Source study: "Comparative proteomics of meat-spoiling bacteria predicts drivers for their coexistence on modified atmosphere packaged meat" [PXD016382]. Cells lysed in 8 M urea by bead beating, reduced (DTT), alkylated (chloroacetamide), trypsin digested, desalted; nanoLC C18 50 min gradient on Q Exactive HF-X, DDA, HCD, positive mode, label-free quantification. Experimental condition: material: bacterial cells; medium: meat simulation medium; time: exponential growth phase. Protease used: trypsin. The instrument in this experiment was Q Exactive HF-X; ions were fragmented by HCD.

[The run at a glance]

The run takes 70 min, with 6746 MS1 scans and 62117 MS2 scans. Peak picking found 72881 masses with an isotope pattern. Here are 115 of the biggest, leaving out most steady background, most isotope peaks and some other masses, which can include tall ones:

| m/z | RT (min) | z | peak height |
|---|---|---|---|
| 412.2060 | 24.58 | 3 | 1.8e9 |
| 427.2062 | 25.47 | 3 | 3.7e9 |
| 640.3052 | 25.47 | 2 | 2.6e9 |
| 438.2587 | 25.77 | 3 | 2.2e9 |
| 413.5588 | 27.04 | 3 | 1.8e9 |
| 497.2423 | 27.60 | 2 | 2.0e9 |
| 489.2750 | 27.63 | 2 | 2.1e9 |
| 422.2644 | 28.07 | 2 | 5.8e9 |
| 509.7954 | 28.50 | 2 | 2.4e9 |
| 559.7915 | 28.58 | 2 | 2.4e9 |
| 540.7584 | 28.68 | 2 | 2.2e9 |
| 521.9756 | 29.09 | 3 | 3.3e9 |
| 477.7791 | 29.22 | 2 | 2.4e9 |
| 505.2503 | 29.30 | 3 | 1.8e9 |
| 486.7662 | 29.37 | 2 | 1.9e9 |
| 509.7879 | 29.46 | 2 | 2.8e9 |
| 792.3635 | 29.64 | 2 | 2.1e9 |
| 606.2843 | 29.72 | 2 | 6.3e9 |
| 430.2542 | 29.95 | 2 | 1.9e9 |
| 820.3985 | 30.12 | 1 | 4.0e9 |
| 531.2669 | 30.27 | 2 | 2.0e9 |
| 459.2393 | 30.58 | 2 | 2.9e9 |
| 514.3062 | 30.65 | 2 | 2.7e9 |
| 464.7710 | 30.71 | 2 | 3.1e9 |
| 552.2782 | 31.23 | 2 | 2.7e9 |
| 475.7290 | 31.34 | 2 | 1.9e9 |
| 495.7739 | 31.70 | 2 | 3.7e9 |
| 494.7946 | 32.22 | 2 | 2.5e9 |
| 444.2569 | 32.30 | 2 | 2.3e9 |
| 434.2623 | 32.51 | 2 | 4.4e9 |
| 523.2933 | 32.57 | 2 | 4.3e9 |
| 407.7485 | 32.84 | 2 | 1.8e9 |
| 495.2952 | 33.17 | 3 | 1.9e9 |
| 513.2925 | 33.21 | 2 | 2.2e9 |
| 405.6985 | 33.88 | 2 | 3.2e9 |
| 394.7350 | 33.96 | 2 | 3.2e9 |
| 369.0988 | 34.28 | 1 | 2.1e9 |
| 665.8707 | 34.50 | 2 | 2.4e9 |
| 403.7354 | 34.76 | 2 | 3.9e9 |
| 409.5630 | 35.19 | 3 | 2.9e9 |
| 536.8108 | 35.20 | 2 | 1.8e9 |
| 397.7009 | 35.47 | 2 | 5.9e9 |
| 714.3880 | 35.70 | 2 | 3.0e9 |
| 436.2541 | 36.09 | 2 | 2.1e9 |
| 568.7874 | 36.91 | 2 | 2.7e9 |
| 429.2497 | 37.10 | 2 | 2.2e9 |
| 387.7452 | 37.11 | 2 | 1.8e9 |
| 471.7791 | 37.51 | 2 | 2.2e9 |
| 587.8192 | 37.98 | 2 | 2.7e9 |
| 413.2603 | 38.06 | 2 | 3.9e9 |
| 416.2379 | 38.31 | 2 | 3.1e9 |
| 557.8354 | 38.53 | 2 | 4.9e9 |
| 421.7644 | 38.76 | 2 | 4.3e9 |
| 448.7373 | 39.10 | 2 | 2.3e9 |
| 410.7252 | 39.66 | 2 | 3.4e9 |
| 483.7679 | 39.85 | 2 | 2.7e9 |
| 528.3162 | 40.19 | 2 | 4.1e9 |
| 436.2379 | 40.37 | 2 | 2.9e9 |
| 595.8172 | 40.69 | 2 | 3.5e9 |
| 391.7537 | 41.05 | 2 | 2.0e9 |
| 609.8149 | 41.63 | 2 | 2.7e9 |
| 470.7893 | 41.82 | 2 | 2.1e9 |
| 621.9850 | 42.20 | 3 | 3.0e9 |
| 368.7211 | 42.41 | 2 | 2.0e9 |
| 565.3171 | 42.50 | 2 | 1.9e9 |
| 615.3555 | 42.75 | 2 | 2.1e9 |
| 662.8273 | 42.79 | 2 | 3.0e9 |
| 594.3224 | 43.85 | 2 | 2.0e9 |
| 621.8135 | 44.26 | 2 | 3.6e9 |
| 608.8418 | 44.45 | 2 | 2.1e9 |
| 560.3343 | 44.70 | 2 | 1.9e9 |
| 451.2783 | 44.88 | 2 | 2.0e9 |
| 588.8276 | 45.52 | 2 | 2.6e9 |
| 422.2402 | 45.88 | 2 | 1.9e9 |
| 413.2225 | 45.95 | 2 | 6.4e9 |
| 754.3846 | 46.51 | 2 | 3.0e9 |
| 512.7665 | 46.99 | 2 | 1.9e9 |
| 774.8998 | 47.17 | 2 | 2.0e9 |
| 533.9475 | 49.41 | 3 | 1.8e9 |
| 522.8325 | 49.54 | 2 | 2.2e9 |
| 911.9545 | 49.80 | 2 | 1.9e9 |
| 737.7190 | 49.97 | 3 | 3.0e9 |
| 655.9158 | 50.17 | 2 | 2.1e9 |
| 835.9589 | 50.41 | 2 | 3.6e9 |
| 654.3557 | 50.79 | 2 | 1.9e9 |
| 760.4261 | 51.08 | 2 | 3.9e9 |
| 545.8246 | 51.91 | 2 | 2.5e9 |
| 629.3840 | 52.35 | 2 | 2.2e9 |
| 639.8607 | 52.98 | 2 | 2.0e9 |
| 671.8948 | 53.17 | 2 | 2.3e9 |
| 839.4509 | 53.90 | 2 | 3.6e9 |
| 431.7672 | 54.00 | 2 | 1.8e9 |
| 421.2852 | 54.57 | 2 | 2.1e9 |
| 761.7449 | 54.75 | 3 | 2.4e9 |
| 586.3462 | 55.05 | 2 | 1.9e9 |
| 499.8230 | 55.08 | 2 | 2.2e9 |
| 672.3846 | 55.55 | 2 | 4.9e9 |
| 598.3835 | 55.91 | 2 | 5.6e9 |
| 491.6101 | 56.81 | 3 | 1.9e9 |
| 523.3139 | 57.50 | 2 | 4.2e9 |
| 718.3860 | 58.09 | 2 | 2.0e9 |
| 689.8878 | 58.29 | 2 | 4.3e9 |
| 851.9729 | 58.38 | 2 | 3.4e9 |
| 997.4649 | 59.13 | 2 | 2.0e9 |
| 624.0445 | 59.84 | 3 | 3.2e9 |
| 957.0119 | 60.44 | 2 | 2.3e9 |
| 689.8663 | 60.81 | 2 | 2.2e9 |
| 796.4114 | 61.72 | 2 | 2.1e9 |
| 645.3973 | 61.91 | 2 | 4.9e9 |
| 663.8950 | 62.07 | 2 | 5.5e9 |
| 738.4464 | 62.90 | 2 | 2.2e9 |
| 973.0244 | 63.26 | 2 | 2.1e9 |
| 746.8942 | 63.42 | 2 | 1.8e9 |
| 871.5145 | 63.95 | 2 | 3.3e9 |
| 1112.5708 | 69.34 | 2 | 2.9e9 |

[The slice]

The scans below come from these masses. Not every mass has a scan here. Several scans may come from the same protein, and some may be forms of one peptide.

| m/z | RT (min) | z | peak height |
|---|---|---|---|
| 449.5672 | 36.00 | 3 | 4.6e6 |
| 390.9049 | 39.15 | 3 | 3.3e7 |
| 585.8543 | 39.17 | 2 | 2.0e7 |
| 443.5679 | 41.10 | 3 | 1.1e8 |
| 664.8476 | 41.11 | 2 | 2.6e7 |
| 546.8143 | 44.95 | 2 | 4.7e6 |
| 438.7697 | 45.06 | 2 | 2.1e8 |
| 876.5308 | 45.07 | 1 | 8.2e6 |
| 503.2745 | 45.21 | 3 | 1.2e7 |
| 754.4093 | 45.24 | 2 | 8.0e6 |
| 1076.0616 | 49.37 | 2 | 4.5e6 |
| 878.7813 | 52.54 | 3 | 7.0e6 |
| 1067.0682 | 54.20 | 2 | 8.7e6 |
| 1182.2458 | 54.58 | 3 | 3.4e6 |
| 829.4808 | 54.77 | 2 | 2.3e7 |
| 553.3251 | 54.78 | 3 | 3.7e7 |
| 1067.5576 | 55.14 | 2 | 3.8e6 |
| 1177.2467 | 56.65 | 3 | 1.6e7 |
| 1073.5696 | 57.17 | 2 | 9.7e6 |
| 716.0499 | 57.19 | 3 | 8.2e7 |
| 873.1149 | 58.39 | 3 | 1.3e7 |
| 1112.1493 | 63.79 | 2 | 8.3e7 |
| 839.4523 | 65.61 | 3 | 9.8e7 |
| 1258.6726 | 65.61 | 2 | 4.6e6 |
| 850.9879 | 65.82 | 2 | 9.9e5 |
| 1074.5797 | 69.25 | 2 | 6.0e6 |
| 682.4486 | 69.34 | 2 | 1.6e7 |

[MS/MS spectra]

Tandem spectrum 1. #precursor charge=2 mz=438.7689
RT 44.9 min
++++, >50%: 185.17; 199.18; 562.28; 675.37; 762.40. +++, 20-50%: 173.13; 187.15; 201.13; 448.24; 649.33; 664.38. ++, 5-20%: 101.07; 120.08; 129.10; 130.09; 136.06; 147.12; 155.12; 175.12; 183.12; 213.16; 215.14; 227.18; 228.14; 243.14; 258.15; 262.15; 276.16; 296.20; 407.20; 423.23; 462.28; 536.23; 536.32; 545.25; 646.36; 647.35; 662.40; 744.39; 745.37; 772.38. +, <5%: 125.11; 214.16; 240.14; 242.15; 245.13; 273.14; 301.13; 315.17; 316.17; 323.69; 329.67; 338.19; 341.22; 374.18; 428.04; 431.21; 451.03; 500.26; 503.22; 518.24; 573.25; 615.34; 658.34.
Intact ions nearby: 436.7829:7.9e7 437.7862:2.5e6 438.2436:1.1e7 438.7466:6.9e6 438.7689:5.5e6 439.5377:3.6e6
Assignments:
185.17: a(2)
664.38: y(5)
647.35: y(5)-NH3
423.23: y(3)
147.12: y(1)
276.16: y(2)
129.10: y(1)-H2O
258.15: y(2)-H2O
213.16: b(2)
120.08: imm. F
646.36: y(5)-H2O
101.07: imm. Q
130.09: y(1)-NH3
323.69: y(5)-H2O++
341.22: b(3)
Putative peptide: LVQIFEK
Match confidence: 95%
Other candidates: none
From: Cell division protein FtsA (ftsA, A0A5F0MCU1)
Probably co-isolated: LSINWSR [z=2] - y(1) 175.12, b(2) 201.13, y(2) 262.15, y(3) 448.24, y(4) 562.28, y(5) 675.37, y(6) 762.40

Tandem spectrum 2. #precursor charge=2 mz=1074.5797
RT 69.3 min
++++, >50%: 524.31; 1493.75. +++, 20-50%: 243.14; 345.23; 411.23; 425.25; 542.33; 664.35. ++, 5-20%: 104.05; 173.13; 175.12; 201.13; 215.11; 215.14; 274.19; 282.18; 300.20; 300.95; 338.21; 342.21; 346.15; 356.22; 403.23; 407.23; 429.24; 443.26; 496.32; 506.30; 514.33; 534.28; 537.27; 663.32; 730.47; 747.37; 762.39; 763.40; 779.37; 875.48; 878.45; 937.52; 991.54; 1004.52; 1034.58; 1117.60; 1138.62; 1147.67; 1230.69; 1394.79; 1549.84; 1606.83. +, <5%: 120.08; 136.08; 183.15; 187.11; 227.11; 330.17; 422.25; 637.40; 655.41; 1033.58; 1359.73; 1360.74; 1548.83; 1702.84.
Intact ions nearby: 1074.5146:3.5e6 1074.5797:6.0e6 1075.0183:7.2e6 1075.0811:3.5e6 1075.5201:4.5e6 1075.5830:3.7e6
Assignments:
1493.75: y(13)
524.31: b(5)-H2O
425.25: b(4)-H2O
664.35: y(6)
243.14: b(2)
542.33: b(5)
345.23: y(3)
1606.83: y(14)
215.14: a(2)
356.22: b(3)
282.18: int. ISV-H2O
201.13: int. IS
173.13: int. IS-CO
175.12: y(1)
443.26: b(4)
878.45: y(8)
338.21: b(3)-H2O
747.37: y(13)++
215.11: int. VD
779.37: y(7)
514.33: a(5)
300.20: int. ISV
991.54: y(9)
655.41: b(6)
637.40: b(6)-H2O
120.08: imm. F
227.11: int. PE
187.11: int. SV
Putative peptide: EIISVIPEEFIVDGFDGIR
Match confidence: 99%
Other candidates: none
From: Cell division protein FtsA (ftsA, A0A5F0MCU1)

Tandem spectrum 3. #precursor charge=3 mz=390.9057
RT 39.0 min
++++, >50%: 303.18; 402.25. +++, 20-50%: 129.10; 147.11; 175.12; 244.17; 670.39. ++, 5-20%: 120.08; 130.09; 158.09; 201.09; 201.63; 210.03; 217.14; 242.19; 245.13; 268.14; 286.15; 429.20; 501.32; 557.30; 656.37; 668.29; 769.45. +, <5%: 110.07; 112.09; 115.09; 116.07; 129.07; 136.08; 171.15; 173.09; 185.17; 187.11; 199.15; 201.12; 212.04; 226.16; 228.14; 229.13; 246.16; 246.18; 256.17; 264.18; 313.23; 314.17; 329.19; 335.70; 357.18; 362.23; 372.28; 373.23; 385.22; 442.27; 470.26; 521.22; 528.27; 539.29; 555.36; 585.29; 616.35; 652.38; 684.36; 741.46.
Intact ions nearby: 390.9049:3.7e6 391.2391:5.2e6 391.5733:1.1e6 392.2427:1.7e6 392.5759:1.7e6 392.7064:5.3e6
Assignments:
303.18: y(3)
402.25: y(4)
175.12: y(1)
670.39: b(6)
501.32: y(5)
769.45: b(7)
158.09: y(1)-NH3
286.15: y(3)-NH3
201.63: y(4)++
429.20: int. AELD
201.09: int. AE
242.19: b(2)
616.35: y(6)
335.70: b(6)++
442.27: b(4)
555.36: b(5)
171.15: int. VV-CO
246.16: y(2)
228.14: int. VGA
256.17: int. VVG
741.46: a(7)
652.38: b(6)-H2O
229.13: y(2)-NH3
129.07: int. GA
173.09: int. AE-CO
313.23: b(3)
314.17: int. AEL
199.15: int. VV
112.09: imm. R-NH3
329.19: int. KAE
Putative peptide: IKAELDVVGAR
Match confidence: 98%
Other candidates: none
From: Cell division protein FtsA (ftsA, A0A5F0MCU1)

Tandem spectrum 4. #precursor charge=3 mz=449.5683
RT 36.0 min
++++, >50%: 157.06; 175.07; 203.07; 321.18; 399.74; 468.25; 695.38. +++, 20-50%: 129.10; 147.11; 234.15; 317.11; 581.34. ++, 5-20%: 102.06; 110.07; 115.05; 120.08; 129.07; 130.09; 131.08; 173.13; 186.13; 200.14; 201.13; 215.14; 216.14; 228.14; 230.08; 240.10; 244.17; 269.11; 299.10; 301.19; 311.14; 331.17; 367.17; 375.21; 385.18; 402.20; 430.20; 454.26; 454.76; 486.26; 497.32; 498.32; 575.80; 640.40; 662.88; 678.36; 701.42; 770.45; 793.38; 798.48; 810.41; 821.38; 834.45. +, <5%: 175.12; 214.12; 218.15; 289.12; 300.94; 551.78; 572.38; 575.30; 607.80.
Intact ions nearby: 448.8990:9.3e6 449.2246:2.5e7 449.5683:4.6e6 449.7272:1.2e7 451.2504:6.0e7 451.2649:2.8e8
Assignments:
129.10: y(1)-H2O
147.11: y(1)
497.32: y(5)-H2O
110.07: imm. H
215.14: a(2)
130.09: y(1)-NH3
486.26: y(9)++
770.45: y(8)-CH4SO
454.26: y(9)-CH4SO++
301.19: y(3)
834.45: y(8)
244.17: y(2)
102.06: imm. E
551.78: y(10)++
Putative peptide: LEMHATM(ox)LTGPK at M+2
Match confidence: 85%
Other candidates: none
From: Cell division protein FtsA (ftsA, A0A5F0MCU1)

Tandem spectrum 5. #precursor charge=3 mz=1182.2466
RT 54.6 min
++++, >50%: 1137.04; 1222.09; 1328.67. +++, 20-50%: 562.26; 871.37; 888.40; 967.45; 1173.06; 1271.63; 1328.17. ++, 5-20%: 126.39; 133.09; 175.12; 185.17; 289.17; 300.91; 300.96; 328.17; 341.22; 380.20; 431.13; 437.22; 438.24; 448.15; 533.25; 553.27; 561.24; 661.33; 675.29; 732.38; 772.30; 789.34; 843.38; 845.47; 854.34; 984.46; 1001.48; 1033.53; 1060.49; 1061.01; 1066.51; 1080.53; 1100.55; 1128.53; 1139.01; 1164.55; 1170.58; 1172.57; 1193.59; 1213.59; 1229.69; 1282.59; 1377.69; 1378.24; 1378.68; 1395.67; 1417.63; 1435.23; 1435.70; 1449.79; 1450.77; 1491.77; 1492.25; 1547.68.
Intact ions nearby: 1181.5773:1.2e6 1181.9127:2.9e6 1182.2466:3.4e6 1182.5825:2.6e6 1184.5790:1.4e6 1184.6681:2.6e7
Assignments:
1137.04: y(21)++
1328.67: y(25)++ isotope
1222.09: y(23)++
1271.63: y(24)++
1328.17: y(25)++
871.37: b(8)-NH3
888.40: b(8)
562.26: y(5)
448.15: b(4)
732.38: y(7)
561.24: b(5)
1033.53: y(10)
772.30: b(7)-NH3
533.25: a(5)
984.46: b(9)-NH3
1001.48: b(9)
1193.59: y(22)++
1128.53: y(21)-NH3++
289.17: y(2)
661.33: y(6)
431.13: b(4)-NH3
1100.55: b(10)
845.47: y(8)
1417.63: y(13)
1170.58: y(11)
328.17: int. NNV
1377.69: y(26)++
175.12: y(1)
1213.59: y(23)-NH3++
1491.77: y(28)++
675.29: b(6)
789.34: b(7)
Putative peptide: ANM(ox)DINNVIVGIPSNSVEIESC(cam)HGMIAVSGENR at M+2
Match confidence: 90%
Other candidates: none
From: Cell division protein FtsA (ftsA, A0A5F0MCU1)

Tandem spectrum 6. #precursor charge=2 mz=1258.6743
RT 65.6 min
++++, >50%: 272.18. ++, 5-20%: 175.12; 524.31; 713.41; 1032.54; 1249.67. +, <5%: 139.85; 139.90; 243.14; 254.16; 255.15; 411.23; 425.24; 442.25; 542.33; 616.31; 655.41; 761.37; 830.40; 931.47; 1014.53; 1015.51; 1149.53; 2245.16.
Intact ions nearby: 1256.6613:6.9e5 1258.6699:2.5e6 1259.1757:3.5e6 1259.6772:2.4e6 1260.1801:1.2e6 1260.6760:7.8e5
Relative to scan 2, this peptide measures about 368.19 Da heavier. Recurring here: scan 2's b(2), b(5), b(6) and y(1). Moved by the same mass, divided by the ion's charge: scan 2's y(3) to 713.41 (y(6) here), y(6) to 1032.54 (y(9) here), y(13)++ to 931.47 (y(16)++ here).
Assignments:
272.18: y(2)
1032.54: y(9)
713.41: y(6)
1249.67: prec-H2O++
524.31: b(5)-H2O
175.12: y(1)
2245.16: b(20)
1014.53: y(9)-H2O
542.33: b(5)
442.25: int. DGIR
931.47: y(16)++
425.24: b(4)-H2O
255.15: y(2)-NH3
655.41: b(6)
243.14: b(2)
254.16: y(2)-H2O
616.31: int. PEEFI
1015.51: y(9)-NH3
Putative peptide: EIISVIPEEFIVDGFDGIRDPR
Match confidence: 90%
Other candidates: none
From: Cell division protein FtsA (ftsA, A0A5F0MCU1)

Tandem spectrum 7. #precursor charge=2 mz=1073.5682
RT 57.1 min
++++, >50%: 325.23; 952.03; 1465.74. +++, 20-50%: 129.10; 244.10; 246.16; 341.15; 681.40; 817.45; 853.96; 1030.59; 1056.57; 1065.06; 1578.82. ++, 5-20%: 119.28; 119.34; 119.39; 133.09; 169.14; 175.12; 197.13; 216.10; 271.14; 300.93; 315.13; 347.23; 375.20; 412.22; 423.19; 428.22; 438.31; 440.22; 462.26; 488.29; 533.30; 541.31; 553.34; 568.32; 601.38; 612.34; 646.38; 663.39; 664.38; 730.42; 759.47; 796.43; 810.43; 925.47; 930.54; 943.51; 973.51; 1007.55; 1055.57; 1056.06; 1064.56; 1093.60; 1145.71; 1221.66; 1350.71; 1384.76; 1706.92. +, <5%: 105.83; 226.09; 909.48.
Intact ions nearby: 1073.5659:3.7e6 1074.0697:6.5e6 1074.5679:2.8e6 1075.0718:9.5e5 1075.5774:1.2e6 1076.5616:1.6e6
Assignments:
952.03: y(16)++
1465.74: y(12)
325.23: int. PVK
1578.82: y(13)
1065.06: prec-NH3++
681.40: b(6)
246.16: y(2)
853.96: y(14)++
244.10: b(2)
341.15: b(3)
817.45: y(7)
1350.71: y(11)
197.13: int. PV
1093.60: y(9)
930.54: y(8)
375.20: y(3)
1221.66: y(10)
169.14: int. PV-CO
440.22: b(4)
488.29: y(4)
175.12: y(1)
796.43: b(7)
601.38: y(5)
438.31: int. PVKI
1706.92: y(14)
216.10: a(2)
1064.56: prec-H2O++
568.32: b(5)
553.34: int. PVKID
943.51: y(16)-NH3++
663.39: b(6)-H2O
423.19: b(4)-NH3
925.47: b(8)
730.42: y(6)
412.22: a(4)
1007.55: y(17)-H2O++
226.09: b(2)-H2O
Putative peptide: NEPVKIDEQYLSEIIEAR
Match confidence: 99%
Other candidates: none
From: Cell division protein FtsA (ftsA, A0A5F0MCU1)

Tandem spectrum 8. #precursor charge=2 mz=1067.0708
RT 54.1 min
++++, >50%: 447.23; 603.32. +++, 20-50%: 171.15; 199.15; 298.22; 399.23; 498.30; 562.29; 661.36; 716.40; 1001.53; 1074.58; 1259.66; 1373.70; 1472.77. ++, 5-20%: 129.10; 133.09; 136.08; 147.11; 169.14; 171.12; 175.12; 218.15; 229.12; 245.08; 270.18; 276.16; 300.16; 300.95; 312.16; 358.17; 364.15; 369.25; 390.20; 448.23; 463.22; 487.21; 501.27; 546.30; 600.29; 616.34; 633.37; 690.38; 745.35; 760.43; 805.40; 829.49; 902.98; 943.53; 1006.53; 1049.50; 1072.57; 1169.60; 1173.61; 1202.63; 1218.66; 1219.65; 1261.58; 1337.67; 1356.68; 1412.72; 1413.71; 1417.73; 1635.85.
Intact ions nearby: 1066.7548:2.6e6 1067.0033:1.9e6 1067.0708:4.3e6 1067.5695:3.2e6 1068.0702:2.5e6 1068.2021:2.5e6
Assignments:
603.32: y(6)
447.23: y(4)
1373.70: y(13)
716.40: y(7)
199.15: b(2)
661.36: b(6)
1259.66: y(12)
298.22: b(3)
399.23: int. VVAE
498.30: b(5)
171.15: a(2)
1074.58: y(10)
1472.77: y(14)
463.22: int. VAEY
300.16: int. VAE
943.53: y(9)
369.25: b(4)
129.10: y(1)-H2O
364.15: int. AEY
1635.85: y(15)
760.43: b(7)
829.49: y(8)
1417.73: b(13)
633.37: a(6)
171.12: int. VA
1202.63: y(11)
147.11: y(1)
270.18: int. VVA
136.08: imm. Y
390.20: y(3)
1356.68: y(13)-NH3
276.16: y(2)
Putative peptide: VVVAEYVNGQMNIIGVGNEK
Match confidence: 99%
Other candidates: none
From: Cell division protein FtsA (ftsA, A0A5F0MCU1)

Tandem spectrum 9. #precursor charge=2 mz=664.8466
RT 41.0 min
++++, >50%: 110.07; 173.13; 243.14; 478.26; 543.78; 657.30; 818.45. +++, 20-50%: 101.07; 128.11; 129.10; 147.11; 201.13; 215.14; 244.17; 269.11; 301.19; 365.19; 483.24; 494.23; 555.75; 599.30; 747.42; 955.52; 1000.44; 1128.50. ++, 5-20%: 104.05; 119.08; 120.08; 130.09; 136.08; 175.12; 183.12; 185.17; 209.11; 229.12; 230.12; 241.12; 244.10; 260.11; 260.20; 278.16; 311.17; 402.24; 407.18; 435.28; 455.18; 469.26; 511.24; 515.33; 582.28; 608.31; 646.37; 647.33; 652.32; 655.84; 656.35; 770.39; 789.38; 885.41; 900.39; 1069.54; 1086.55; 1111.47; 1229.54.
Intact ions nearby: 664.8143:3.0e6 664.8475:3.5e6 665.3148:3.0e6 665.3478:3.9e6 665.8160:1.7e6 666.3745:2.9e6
Assignments:
818.45: y(8)
478.26: y(9)++
243.14: b(2)
110.07: imm. H
543.78: y(10)++
747.42: y(7)
215.14: a(2)
955.52: y(9)
269.11: int. MH
147.11: y(1)
129.10: y(1)-H2O
301.19: y(3)
483.24: a(4)
244.17: y(2)
599.30: y(11)-H2O++
1086.55: y(10)
582.28: b(5)
511.24: b(4)
402.24: y(4)
130.09: y(1)-NH3
1069.54: y(10)-NH3
241.12: int. MH-CO
608.31: y(11)++
469.26: y(9)-H2O++
104.05: imm. M
646.37: y(6)
209.11: int. HA
655.84: prec-H2O++
515.33: y(5)
Putative peptide: LEMHATMLTGPK
Match confidence: 85%
Other candidates: LEMHATMITGPK, probability 15%
I/L variants: identical fragment masses.
From: Cell division protein FtsA (ftsA, A0A5F0MCU1)
Probably co-isolated: VTQDDLYESMK [z=2] - b(2) 201.13, y(2) 278.16, y(3) 365.19, y(4) 494.23, y(5) 657.30, y(6) 770.39, y(8) 1000.44, y(9) 1128.50, y(10) 1229.54

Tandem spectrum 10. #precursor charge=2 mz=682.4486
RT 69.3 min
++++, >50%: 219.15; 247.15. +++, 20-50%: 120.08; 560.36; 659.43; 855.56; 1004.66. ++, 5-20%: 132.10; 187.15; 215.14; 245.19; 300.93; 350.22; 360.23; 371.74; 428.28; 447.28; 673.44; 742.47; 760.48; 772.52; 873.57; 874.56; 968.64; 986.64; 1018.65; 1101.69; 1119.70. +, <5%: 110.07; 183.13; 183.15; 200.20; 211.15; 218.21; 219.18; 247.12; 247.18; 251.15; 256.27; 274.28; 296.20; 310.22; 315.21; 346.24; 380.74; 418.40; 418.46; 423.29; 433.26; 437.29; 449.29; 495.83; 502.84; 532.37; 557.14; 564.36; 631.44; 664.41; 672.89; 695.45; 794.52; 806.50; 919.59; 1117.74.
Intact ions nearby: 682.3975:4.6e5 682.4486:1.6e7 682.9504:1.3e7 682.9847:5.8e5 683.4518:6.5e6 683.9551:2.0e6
Assignments:
247.15: b(2)
219.15: a(2)
120.08: imm. F
560.36: b(10)++
659.43: int. PIVHLV
1004.66: y(9)
245.19: y(2)
215.14: int. TL
187.15: int. TL-CO
132.10: y(1)
350.22: int. IVH
447.28: int. PIVH
360.23: b(3)
1101.69: b(10)-H2O
673.44: prec-H2O++
986.64: y(9)-H2O
1119.70: b(10)
1018.65: b(9)
919.59: b(8)
695.45: y(6)
1117.74: y(10)
251.15: int. HL
806.50: b(7)
211.15: int. LP
183.15: int. LP-CO
449.29: int. VHLV
310.22: int. VLP
110.07: imm. H
794.52: y(7)
346.24: y(3)
502.84: y(9)++
Putative peptide: FVLPIVHLVTLI
Match confidence: 99%
Other candidates: none
From: Phosphatidate cytidylyltransferase (CKN69_09435, A0A7Z8CYV2)

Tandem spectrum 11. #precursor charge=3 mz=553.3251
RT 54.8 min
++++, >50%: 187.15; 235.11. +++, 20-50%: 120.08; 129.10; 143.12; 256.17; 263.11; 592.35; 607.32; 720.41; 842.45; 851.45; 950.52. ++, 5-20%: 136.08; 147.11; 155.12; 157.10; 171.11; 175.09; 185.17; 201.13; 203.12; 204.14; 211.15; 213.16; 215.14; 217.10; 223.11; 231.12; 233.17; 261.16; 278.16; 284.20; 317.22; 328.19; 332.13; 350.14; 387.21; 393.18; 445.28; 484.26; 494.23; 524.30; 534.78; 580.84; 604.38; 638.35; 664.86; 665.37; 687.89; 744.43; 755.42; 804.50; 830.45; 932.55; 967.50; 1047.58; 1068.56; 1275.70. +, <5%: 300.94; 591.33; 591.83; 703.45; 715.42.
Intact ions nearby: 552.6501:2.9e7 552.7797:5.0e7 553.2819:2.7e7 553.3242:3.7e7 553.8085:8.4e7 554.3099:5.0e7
Assignments:
143.12: a(2)
129.10: y(1)-H2O
687.89: y(12)++
638.35: y(11)++
1047.58: y(9)
171.11: b(2)
147.11: y(1)
804.50: y(7)
744.43: y(13)++
580.84: y(10)++
1275.70: y(11)
604.38: y(5)
284.20: b(3)
932.55: y(8)
524.30: y(9)++
703.45: y(6)
Putative peptide: GIIVDIDQTVESIKK
Match confidence: 99%
Other candidates: none
From: Cell division protein FtsA (ftsA, A0A5F0MCU1)
Probably co-isolated: GVVMILTDMK [z=2] - b(2) 157.10, b(3) 256.17, y(2) 278.16, b(4) 387.21, y(3) 393.18, y(4) 494.23, y(5) 607.32, y(6) 720.41, y(7) 851.45, y(8) 950.52

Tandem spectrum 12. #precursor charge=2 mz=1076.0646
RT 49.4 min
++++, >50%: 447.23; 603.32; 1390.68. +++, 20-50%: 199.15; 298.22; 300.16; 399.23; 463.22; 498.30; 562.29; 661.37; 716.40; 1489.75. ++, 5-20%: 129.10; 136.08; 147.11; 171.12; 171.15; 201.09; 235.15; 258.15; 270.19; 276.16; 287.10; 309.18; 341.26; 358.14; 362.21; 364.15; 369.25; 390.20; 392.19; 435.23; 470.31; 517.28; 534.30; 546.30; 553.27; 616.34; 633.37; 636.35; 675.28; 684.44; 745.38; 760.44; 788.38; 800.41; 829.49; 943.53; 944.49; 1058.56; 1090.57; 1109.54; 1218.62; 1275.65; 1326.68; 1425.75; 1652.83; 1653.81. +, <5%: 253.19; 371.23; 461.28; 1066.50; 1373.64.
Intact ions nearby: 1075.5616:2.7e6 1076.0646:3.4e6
Assignments:
603.32: y(6)
447.23: y(4)
1390.68: y(13)
661.37: b(6)
716.40: y(7)
199.15: b(2)
298.22: b(3)
399.23: int. VVAE
498.30: b(5)
463.22: int. VAEY
300.16: int. VAE
1489.75: y(14)
369.25: b(4)
1326.68: y(13)-CH4SO
171.15: a(2)
364.15: int. AEY
546.30: y(5)
1275.65: y(12)
760.44: b(7)
270.19: int. VVA
390.20: y(3)
171.12: int. VA
1652.83: y(15)
943.53: y(9)
633.37: a(6)
147.11: y(1)
470.31: a(5)
136.08: imm. Y
276.16: y(2)
829.49: y(8)
201.09: int. AE
258.15: y(2)-H2O
745.38: y(14)++
1425.75: y(14)-CH4SO
129.10: y(1)-H2O
1090.57: y(10)
392.19: int. EYV
341.26: a(4)
1218.62: y(11)
Putative peptide: VVVAEYVN(deam)GQM(ox)NIIGVGNEK at M+1
Match confidence: 90%
Other candidates: none
From: Cell division protein FtsA (ftsA, A0A5F0MCU1)

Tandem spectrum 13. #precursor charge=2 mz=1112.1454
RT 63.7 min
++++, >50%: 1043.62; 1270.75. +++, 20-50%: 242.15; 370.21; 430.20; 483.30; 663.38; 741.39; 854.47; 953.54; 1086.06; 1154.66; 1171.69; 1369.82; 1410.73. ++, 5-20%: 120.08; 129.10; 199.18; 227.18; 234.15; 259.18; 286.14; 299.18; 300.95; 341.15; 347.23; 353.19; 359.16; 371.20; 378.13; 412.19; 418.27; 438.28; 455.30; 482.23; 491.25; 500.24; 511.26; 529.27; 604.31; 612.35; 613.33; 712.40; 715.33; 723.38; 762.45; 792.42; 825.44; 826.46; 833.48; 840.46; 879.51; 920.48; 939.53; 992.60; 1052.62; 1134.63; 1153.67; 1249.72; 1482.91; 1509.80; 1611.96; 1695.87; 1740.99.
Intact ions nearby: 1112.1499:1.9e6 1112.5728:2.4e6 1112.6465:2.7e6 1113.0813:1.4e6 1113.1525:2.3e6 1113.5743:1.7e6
Assignments:
1043.62: y(11)
1270.75: y(13)
1369.82: y(14)
854.47: b(8)
1171.69: y(12)
370.21: b(4)
741.39: b(7)
953.54: b(9)
663.38: y(7)
1154.66: y(12)-NH3
242.15: b(3)
483.30: b(5)
612.35: b(6)
1052.62: b(10)
762.45: y(8)
833.48: y(9)
1482.91: y(15)
455.30: a(5)
1740.99: y(17)
438.28: int. VQPL
1611.96: y(16)
347.23: y(3)
500.24: int. QIEE
418.27: y(4)
723.38: b(7)-H2O
299.18: int. GLQ
371.20: int. QIE
1153.67: y(12)-H2O
353.19: b(4)-NH3
234.15: y(2)
129.10: y(1)-H2O
Putative peptide: AGLQIEEIVVQPLAVGSTALSK
Match confidence: 99%
Other candidates: none
From: Cell division protein FtsA (ftsA, A0A5F0MCU1)
Probably co-isolated: DATAAVDAVFETIQSTLSAGEK [z=2] - b(4) 359.16, b(5) 430.20, y(5) 491.25, b(6) 529.27, y(8) 792.42, y(9) 920.48, y(13) 1410.73, y(14) 1509.80, y(16) 1695.87

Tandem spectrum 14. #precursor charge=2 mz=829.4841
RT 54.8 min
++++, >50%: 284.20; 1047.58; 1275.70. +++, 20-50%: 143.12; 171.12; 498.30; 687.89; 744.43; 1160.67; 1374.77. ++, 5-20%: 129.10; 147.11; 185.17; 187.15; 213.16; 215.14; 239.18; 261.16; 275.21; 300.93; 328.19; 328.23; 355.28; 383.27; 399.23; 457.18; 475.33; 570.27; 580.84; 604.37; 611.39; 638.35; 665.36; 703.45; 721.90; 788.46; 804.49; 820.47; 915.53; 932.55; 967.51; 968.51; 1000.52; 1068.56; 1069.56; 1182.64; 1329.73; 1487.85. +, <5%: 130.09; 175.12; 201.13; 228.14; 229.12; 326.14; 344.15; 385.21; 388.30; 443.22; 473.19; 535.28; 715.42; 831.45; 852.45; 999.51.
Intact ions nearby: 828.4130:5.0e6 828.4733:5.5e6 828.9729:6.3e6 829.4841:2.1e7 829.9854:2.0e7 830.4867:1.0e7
The same neutral mass as scan 11, in a different charge state and at about the same time. Shared peaks include that scan's y(7), y(8), y(9), y(10)++, y(11), y(11)++, y(12)++ and y(13)++.
Assignments:
284.20: b(3)
1275.70: y(11)
1047.58: y(9)
1374.77: y(12)
171.12: b(2)
687.89: y(12)++
1160.67: y(10)
143.12: a(2)
744.43: y(13)++
498.30: b(5)
328.19: int. IVD
932.55: y(8)
129.10: y(1)-H2O
275.21: y(2)
475.33: y(4)
383.27: b(4)
638.35: y(11)++
185.17: int. IV-CO
804.49: y(7)
147.11: y(1)
604.37: y(5)
703.45: y(6)
213.16: int. IV
580.84: y(10)++
915.53: y(8)-NH3
355.28: a(4)
820.47: prec-H2O++
611.39: b(6)
1487.85: y(13)
344.15: int. DID
130.09: y(1)-NH3
229.12: int. DI
201.13: int. TV
443.22: int. VDID
388.30: y(3)
Putative peptide: GIIVDIDQTVESIKK
Match confidence: 99%
Other candidates: none
From: Cell division protein FtsA (ftsA, A0A5F0MCU1)
Probably co-isolated: TIIFITHDLNEALR [z=2] - y(1) 175.12, b(2) 215.14, b(3) 328.23, y(6) 715.42, y(8) 967.51, y(9) 1068.56

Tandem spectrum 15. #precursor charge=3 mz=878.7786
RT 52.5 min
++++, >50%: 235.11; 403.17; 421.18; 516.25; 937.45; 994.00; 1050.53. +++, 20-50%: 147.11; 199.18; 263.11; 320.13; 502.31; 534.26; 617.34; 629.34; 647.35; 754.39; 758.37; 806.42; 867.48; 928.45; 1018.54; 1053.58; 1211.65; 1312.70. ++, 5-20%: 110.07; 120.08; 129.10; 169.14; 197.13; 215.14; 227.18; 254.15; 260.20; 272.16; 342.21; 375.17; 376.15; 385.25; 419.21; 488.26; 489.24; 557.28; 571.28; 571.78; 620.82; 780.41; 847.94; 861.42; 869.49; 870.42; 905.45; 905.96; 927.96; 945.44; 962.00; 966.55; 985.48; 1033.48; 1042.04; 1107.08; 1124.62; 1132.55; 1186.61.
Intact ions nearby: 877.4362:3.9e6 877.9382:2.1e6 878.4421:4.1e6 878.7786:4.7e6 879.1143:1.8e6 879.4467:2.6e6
Assignments:
403.17: b(4)-H2O
516.25: b(5)-H2O
994.00: y(19)++
235.11: a(2)
937.45: y(18)++
1050.53: y(20)++
421.18: b(4)
754.39: y(6)
263.11: b(2)
534.26: b(5)
806.42: y(16)++
867.48: y(7)
1053.58: y(9)
502.31: y(4)
320.13: b(3)
1211.65: y(11)
647.35: b(6)
617.34: y(5)
147.11: y(1)
928.45: y(18)-H2O++
1312.70: y(12)
1018.54: y(20)-CH4SO++
199.18: int. II-CO
629.34: b(6)-H2O
905.96: y(18)-CH4SO++ isotope
1107.08: y(21)++
254.15: int. GTI-H2O
962.00: y(19)-CH4SO++
120.08: imm. F
905.45: y(18)-CH4SO++
1124.62: y(10)
227.18: int. II
129.10: y(1)-H2O
966.55: y(8)
197.13: int. TI-H2O
985.48: y(19)-NH3++
110.07: imm. H
260.20: y(2)
489.24: int. IIDM(ox)
272.16: int. GTI
215.14: int. TI
342.21: int. IID
385.25: int. GTII
Putative peptide: DFGTIIIDM(ox)GGGQTSASVIHDNQLK at M+1
Match confidence: 99%
Other candidates: none
From: Cell division protein FtsA (ftsA, A0A5F0MCU1)

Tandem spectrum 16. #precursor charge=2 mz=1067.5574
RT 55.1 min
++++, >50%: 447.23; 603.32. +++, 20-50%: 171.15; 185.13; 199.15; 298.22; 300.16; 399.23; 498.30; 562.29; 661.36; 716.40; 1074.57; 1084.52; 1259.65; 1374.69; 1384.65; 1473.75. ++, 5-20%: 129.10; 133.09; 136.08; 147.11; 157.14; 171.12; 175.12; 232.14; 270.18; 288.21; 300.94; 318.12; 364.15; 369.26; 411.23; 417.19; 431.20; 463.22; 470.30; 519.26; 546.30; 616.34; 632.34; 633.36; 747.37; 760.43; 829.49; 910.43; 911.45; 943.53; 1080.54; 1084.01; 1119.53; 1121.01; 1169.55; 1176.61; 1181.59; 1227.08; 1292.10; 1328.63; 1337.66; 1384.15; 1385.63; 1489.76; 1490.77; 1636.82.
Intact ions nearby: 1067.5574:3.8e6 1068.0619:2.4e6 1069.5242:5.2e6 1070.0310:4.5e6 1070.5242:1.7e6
Relative to scan 8, the neutral mass is about 0.97 Da heavier. The peaks in common include that scan's y(1), y(4), y(6), y(7), y(8), y(9), y(10) and y(12). Shifted by that mass: scan 8's y(13) to 1374.69, y(14) to 1473.75, y(15) to 1636.82.
Assignments:
603.32: y(6)
447.23: y(4)
199.15: b(2)
716.40: y(7)
1374.69: y(13)
661.36: b(6)
399.23: int. VVAE
1259.65: y(12)
298.22: b(3)
1074.57: y(10)
171.15: a(2)
1473.75: y(14)
498.30: b(5)
300.16: int. VAE
463.22: int. VAEY
943.53: y(9)
369.26: b(4)
910.43: y(17)-NH3++
546.30: y(5)
129.10: y(1)-H2O
364.15: int. AEY
1636.82: y(15)
171.12: int. VA
760.43: b(7)
136.08: imm. Y
829.49: y(8)
147.11: y(1)
270.18: int. VVA
470.30: a(5)
Putative peptide: VVVAEYVN(deam)GQMNIIGVGNEK
Match confidence: 99%
Other candidates: none
From: Cell division protein FtsA (ftsA, A0A5F0MCU1)

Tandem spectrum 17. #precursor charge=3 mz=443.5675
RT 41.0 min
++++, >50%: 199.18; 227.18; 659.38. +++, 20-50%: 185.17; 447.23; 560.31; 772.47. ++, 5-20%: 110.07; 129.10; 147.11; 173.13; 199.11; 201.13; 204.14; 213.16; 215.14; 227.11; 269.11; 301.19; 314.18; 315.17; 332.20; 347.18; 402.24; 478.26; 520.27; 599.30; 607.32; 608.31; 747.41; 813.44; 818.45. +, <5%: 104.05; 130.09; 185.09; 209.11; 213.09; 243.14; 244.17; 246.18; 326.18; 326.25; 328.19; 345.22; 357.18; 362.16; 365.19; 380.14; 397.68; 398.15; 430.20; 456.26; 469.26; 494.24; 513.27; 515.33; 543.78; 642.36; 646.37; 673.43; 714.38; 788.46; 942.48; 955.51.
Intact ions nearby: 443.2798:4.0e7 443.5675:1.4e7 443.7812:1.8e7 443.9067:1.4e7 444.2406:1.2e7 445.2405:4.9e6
The same neutral mass as scan 9, in a different charge state and at about the same time. Recurring here: scan 9's y(4), y(5), y(6), y(7), y(8), y(9), y(9)++ and y(10)++.
Assignments:
478.26: y(9)++
818.45: y(8)
110.07: imm. H
315.17: y(6)-NH3++
147.11: y(1)
599.30: y(11)-H2O++
402.24: y(4)
747.41: y(7)
129.10: y(1)-H2O
215.14: a(2)
301.19: y(3)
244.17: y(2)
515.33: y(5)
543.78: y(10)++
646.37: y(6)
130.09: y(1)-NH3
243.14: b(2)
104.05: imm. M
469.26: y(9)-H2O++
955.51: y(9)
Putative peptide: LEMHATMLTGPK
Match confidence: 85%
Other candidates: LEMHATMITGPK, probability 15%
I/L variants: identical fragment masses.
From: Cell division protein FtsA (ftsA, A0A5F0MCU1)

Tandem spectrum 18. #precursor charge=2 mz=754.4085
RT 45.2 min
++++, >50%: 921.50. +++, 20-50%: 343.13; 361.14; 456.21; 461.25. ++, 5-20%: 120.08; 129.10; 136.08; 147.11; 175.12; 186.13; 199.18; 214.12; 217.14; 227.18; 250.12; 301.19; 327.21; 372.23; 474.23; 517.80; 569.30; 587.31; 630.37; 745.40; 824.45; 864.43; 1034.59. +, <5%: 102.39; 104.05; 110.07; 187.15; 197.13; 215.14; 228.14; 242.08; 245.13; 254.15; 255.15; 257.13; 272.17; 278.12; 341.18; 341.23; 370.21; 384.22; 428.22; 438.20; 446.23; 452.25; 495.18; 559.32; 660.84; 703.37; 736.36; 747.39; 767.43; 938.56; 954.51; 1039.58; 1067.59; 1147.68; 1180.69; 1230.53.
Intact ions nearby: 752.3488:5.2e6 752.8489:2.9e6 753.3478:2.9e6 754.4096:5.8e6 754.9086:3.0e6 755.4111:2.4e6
Assignments:
921.50: y(9)
456.21: b(5)-H2O
461.25: y(9)++
343.13: b(4)-H2O
361.14: b(4)
1034.59: y(10)
474.23: b(5)
517.80: y(10)++
175.12: y(1)
569.30: b(6)-H2O
630.37: y(6)
199.18: int. IL-CO
824.45: y(8)
227.18: int. IL
587.31: b(6)
745.40: prec-H2O++
384.22: y(7)++
1147.68: y(11)
446.23: a(5)
341.23: int. GGIL
110.07: imm. H
187.15: int. TI-CO
767.43: y(7)
559.32: a(6)
197.13: int. TI-H2O
228.14: int. GGI
215.14: int. TI
242.08: b(3)-H2O
452.25: y(9)-H2O++
Putative peptide: DSGTILPGHGGILDR
Match confidence: 99%
Other candidates: none
From: Phosphatidate cytidylyltransferase (CKN69_09435, A0A7Z8CYV2)

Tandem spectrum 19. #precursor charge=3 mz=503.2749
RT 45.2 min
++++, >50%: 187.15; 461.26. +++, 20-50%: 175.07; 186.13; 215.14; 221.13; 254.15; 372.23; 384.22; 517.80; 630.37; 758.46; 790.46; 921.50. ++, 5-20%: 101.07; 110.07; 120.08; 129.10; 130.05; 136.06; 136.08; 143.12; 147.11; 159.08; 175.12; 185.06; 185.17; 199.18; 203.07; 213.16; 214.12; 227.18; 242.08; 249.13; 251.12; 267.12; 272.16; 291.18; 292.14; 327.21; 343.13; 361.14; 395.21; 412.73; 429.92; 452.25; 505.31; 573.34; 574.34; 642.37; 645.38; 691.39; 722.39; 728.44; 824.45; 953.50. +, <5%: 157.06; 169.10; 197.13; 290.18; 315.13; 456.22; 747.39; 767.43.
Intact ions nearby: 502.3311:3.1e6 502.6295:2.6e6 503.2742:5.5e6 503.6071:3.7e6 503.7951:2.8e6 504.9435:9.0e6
Same neutral mass as scan 18, in a different charge state and at about the same time. The peaks in common include that scan's y(1), y(6), y(7), y(7)++, y(8), y(9), y(9)++ and y(10)++.
Assignments:
461.26: y(9)++
187.15: int. TI-CO
921.50: y(9)
175.07: a(2)
517.80: y(10)++
384.22: y(7)++
630.37: y(6)
215.14: int. TI
254.15: int. GTI-H2O
175.12: y(1)
203.07: b(2)
199.18: int. IL-CO
110.07: imm. H
185.06: b(2)-H2O
242.08: b(3)-H2O
343.13: b(4)-H2O
574.34: y(11)++
412.73: y(8)++
227.18: int. IL
824.45: y(8)
452.25: y(9)-H2O++
272.16: int. GTI
573.34: y(5)
361.14: b(4)
159.08: int. GT
292.14: int. PGH
767.43: y(7)
456.22: b(5)-H2O
197.13: int. TI-H2O
Putative peptide: DSGTILPGHGGILDR
Match confidence: 99%
Other candidates: none
From: Phosphatidate cytidylyltransferase (CKN69_09435, A0A7Z8CYV2)

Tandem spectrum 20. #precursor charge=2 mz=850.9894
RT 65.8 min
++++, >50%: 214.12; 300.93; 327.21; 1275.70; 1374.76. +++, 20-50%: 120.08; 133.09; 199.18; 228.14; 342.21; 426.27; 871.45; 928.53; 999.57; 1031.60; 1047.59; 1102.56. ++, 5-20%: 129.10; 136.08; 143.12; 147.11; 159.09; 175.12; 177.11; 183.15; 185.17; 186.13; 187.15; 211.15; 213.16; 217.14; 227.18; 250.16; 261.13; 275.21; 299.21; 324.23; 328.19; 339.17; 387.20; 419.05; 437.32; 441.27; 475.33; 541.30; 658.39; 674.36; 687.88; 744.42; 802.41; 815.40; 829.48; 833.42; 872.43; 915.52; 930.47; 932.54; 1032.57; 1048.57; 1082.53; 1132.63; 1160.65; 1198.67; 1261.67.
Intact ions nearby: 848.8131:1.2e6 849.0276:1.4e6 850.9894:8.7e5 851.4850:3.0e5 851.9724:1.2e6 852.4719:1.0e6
Against scan 14, the neutral mass is about 43.01 Da heavier. Shared peaks include that scan's y(4), y(8), y(9), y(10), y(11), y(12), y(12)++ and y(13)++. Moved by the same mass: scan 14's b(2) to 214.12, b(3) to 327.21, b(4) to 426.27, b(5) to 541.30.
Assignments:
327.21: b(3)
214.12: b(2)
1275.70: y(11)
1374.76: y(12)
1047.59: y(9)
426.27: b(4)
299.21: a(3)
1160.65: y(10)
687.88: y(12)++
129.10: y(1)-H2O
744.42: y(13)++
186.13: a(2)
147.11: y(1)
328.19: int. IVD
541.30: b(5)
275.21: y(2)
475.33: y(4)
932.54: y(8)
441.27: int. IIVD
915.52: y(8)-NH3
Putative peptide: (carb)-GIIVDIDQTVESIKK
Match confidence: 85%
Other candidates: none
From: Cell division protein FtsA (ftsA, A0A5F0MCU1)

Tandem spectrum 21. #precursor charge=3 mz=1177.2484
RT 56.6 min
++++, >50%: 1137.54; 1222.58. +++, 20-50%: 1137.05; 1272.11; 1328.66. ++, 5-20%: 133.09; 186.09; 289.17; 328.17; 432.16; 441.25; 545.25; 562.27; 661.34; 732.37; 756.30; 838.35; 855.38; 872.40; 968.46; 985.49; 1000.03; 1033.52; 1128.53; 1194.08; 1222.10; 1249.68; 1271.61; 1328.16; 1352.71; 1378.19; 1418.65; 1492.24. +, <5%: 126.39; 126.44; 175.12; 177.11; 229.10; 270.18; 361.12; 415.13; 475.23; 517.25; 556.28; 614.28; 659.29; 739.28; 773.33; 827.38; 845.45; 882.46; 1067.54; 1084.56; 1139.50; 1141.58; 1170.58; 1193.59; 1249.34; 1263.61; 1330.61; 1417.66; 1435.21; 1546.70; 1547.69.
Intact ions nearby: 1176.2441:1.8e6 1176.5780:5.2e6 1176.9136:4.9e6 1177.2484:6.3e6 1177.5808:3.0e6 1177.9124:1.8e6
Assignments:
1222.58: y(23)++
1328.66: y(25)++
1272.11: y(24)++
872.40: b(8)
855.38: b(8)-NH3
562.27: y(5)
432.16: b(4)
186.09: b(2)
732.37: y(7)
1033.52: y(10)
545.25: b(5)
756.30: b(7)-NH3
968.46: b(9)-NH3
328.17: int. NNV
289.17: y(2)
1128.53: y(21)-H2O++
441.25: int. INNV
1378.19: y(26)++
985.49: b(9)
661.34: y(6)
1492.24: y(28)++
1418.65: y(13) isotope
1417.66: y(13)
475.23: y(4)
270.18: int. IVG
773.33: b(7)
1170.58: y(11)
1547.69: y(14) isotope
1084.56: b(10)
659.29: b(6)
517.25: a(5)
845.45: y(8)
1067.54: b(10)-NH3
1263.61: y(24)-NH3++
1141.58: b(11)
1546.70: y(14)
175.12: y(1)
1435.21: y(27)++
229.10: int. NN
415.13: b(4)-NH3
1330.61: y(12)
361.12: int. NMD
Putative peptide: ANMDINNVIVGIPSN(deam)SVEIESC(cam)HGMIAVSGENR at M+2
Match confidence: 90%
Other candidates: none
From: Cell division protein FtsA (ftsA, A0A5F0MCU1)

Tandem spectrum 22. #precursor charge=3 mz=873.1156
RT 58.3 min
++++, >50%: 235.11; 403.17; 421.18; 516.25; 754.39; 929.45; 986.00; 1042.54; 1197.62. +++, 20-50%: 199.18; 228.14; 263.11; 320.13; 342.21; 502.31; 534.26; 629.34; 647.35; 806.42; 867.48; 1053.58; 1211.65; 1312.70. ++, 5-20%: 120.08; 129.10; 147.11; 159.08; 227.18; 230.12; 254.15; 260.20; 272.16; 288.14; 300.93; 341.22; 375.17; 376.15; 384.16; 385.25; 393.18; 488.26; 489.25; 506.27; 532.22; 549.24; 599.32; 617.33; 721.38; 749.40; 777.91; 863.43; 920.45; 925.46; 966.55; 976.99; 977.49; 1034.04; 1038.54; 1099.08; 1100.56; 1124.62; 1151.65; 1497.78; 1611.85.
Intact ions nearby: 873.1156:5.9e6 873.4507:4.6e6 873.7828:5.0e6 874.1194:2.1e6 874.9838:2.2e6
Assignments:
403.17: b(4)-H2O
986.00: y(19)++
929.45: y(18)++
516.25: b(5)-H2O
1042.54: y(20)++
421.18: b(4)
235.11: a(2)
754.39: y(6)
806.42: y(16)++
263.11: b(2)
534.26: b(5)
867.48: y(7)
320.13: b(3)
1312.70: y(12)
1211.65: y(11)
1053.58: y(9)
342.21: int. IID
502.31: y(4)
199.18: int. II-CO
629.34: b(6)-H2O
647.35: b(6)
617.33: y(5)
599.32: y(5)-H2O
777.91: y(15)++
1124.62: y(10)
254.15: int. GTI-H2O
1099.08: y(21)++
227.18: int. II
966.55: y(8)
749.40: y(14)++
120.08: imm. F
147.11: y(1)
230.12: int. QT
977.49: y(19)-NH3++
385.25: int. GTII
506.27: a(5)
260.20: y(2)
1034.04: y(20)-NH3++
863.43: y(17)-NH3++
129.10: y(1)-H2O
920.45: y(18)-H2O++
393.18: a(4)
272.16: int. GTI
159.08: int. GT
976.99: y(19)-H2O++
1497.78: y(14)
Putative peptide: DFGTIIIDMGGGQTSASVIHDNQLK
Match confidence: 99%
Other candidates: none
From: Cell division protein FtsA (ftsA, A0A5F0MCU1)

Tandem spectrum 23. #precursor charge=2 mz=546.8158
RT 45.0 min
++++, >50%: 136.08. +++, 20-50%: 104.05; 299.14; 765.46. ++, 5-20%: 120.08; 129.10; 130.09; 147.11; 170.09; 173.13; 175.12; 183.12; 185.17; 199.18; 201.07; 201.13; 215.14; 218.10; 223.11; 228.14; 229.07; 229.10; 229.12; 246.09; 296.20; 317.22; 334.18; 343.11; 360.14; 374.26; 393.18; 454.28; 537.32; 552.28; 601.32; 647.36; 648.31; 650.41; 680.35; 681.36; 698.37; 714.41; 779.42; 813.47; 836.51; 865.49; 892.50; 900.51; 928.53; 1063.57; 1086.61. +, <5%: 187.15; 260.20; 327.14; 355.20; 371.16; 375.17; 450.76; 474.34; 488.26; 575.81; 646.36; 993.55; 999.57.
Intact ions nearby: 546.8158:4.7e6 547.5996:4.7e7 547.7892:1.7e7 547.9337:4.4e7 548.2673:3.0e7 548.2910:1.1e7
Assignments:
120.08: imm. F
680.35: y(5)
779.42: y(6)
892.50: y(7)
201.13: b(2)
175.12: y(1)
296.20: b(3)-H2O
173.13: a(2)
183.12: b(2)-H2O
552.28: y(4)
993.55: y(8)
Putative peptide: VTLVQTEFR
Match confidence: 99%
Other candidates: none
From: Ribosomal-protein-alanine N-acetyltransferase (rimI, A0A5F0N5R9)
Probably co-isolated: MNNMSYSVLM(ox)HGLK [z=3] - y(1) 147.11, b(2) 246.09, y(2) 260.20, y(3) 317.22, b(3) 360.14, y(4) 454.28, y(5) 601.32, y(6) 714.41, y(7) 813.47, y(8) 900.51, y(9) 1063.57

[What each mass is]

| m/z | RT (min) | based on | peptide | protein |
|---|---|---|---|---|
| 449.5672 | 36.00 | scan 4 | LEMHATM(ox)LTGPK at M+2 | ftsA |
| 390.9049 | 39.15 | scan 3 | IKAELDVVGAR | ftsA |
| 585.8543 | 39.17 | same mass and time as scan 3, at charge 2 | IKAELDVVGAR | ftsA |
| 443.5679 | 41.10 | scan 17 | LEMHATMLTGPK | ftsA |
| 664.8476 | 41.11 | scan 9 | LEMHATMLTGPK | ftsA |
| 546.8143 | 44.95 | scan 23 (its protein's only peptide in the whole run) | VTLVQTEFR | rimI (rests on one peptide) |
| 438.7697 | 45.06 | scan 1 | LVQIFEK | ftsA |
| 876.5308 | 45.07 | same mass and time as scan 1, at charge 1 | LVQIFEK | ftsA |
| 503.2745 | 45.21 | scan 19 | DSGTILPGHGGILDR | Phosphatidate cytidylyltransferase (A0A7Z8CYV2) |
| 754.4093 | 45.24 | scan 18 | DSGTILPGHGGILDR | Phosphatidate cytidylyltransferase (A0A7Z8CYV2) |
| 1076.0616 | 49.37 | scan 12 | VVVAEYVN(deam)GQM(ox)NIIGVGNEK at M+1 | ftsA |
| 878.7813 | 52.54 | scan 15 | DFGTIIIDM(ox)GGGQTSASVIHDNQLK at M+1 | ftsA |
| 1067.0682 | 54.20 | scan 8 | VVVAEYVNGQMNIIGVGNEK | ftsA |
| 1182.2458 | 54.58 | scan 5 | ANM(ox)DINNVIVGIPSNSVEIESC(cam)HGMIAVSGENR at M+2 | ftsA |
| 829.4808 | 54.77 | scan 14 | GIIVDIDQTVESIKK | ftsA |
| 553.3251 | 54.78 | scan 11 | GIIVDIDQTVESIKK | ftsA |
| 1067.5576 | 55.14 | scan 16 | VVVAEYVN(deam)GQMNIIGVGNEK | ftsA |
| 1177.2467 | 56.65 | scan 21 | ANMDINNVIVGIPSN(deam)SVEIESC(cam)HGMIAVSGENR at M+2 | ftsA |
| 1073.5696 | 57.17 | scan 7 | NEPVKIDEQYLSEIIEAR | ftsA |
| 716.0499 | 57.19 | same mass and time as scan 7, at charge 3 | NEPVKIDEQYLSEIIEAR | ftsA |
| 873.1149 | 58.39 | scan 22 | DFGTIIIDMGGGQTSASVIHDNQLK | ftsA |
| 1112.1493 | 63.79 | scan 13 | AGLQIEEIVVQPLAVGSTALSK | ftsA |
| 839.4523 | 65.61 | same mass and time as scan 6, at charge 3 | EIISVIPEEFIVDGFDGIRDPR | ftsA |
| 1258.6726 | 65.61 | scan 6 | EIISVIPEEFIVDGFDGIRDPR | ftsA |
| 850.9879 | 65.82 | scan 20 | (carb)-GIIVDIDQTVESIKK | ftsA |
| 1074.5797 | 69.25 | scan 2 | EIISVIPEEFIVDGFDGIR | ftsA |
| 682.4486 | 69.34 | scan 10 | FVLPIVHLVTLI | Phosphatidate cytidylyltransferase (A0A7Z8CYV2) |

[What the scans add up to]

- Scans 1, 2, 3, 4, 5, 6, 7, 8, 9, 11, 12, 13, 14, 15, 16, 17, 20, 21 and 22: 11 peptides of Cell division protein FtsA (ftsA, A0A5F0MCU1). These scans cover residues 19-38, 45-59, 68-100, 124-145, 152-163, 176-197, 201-225 and 281-316 of its 436 residues.
- Scans 10, 18 and 19: 2 peptides of Phosphatidate cytidylyltransferase (CKN69_09435, A0A7Z8CYV2). These scans cover residues 230-244 and 250-261 of its 261 residues.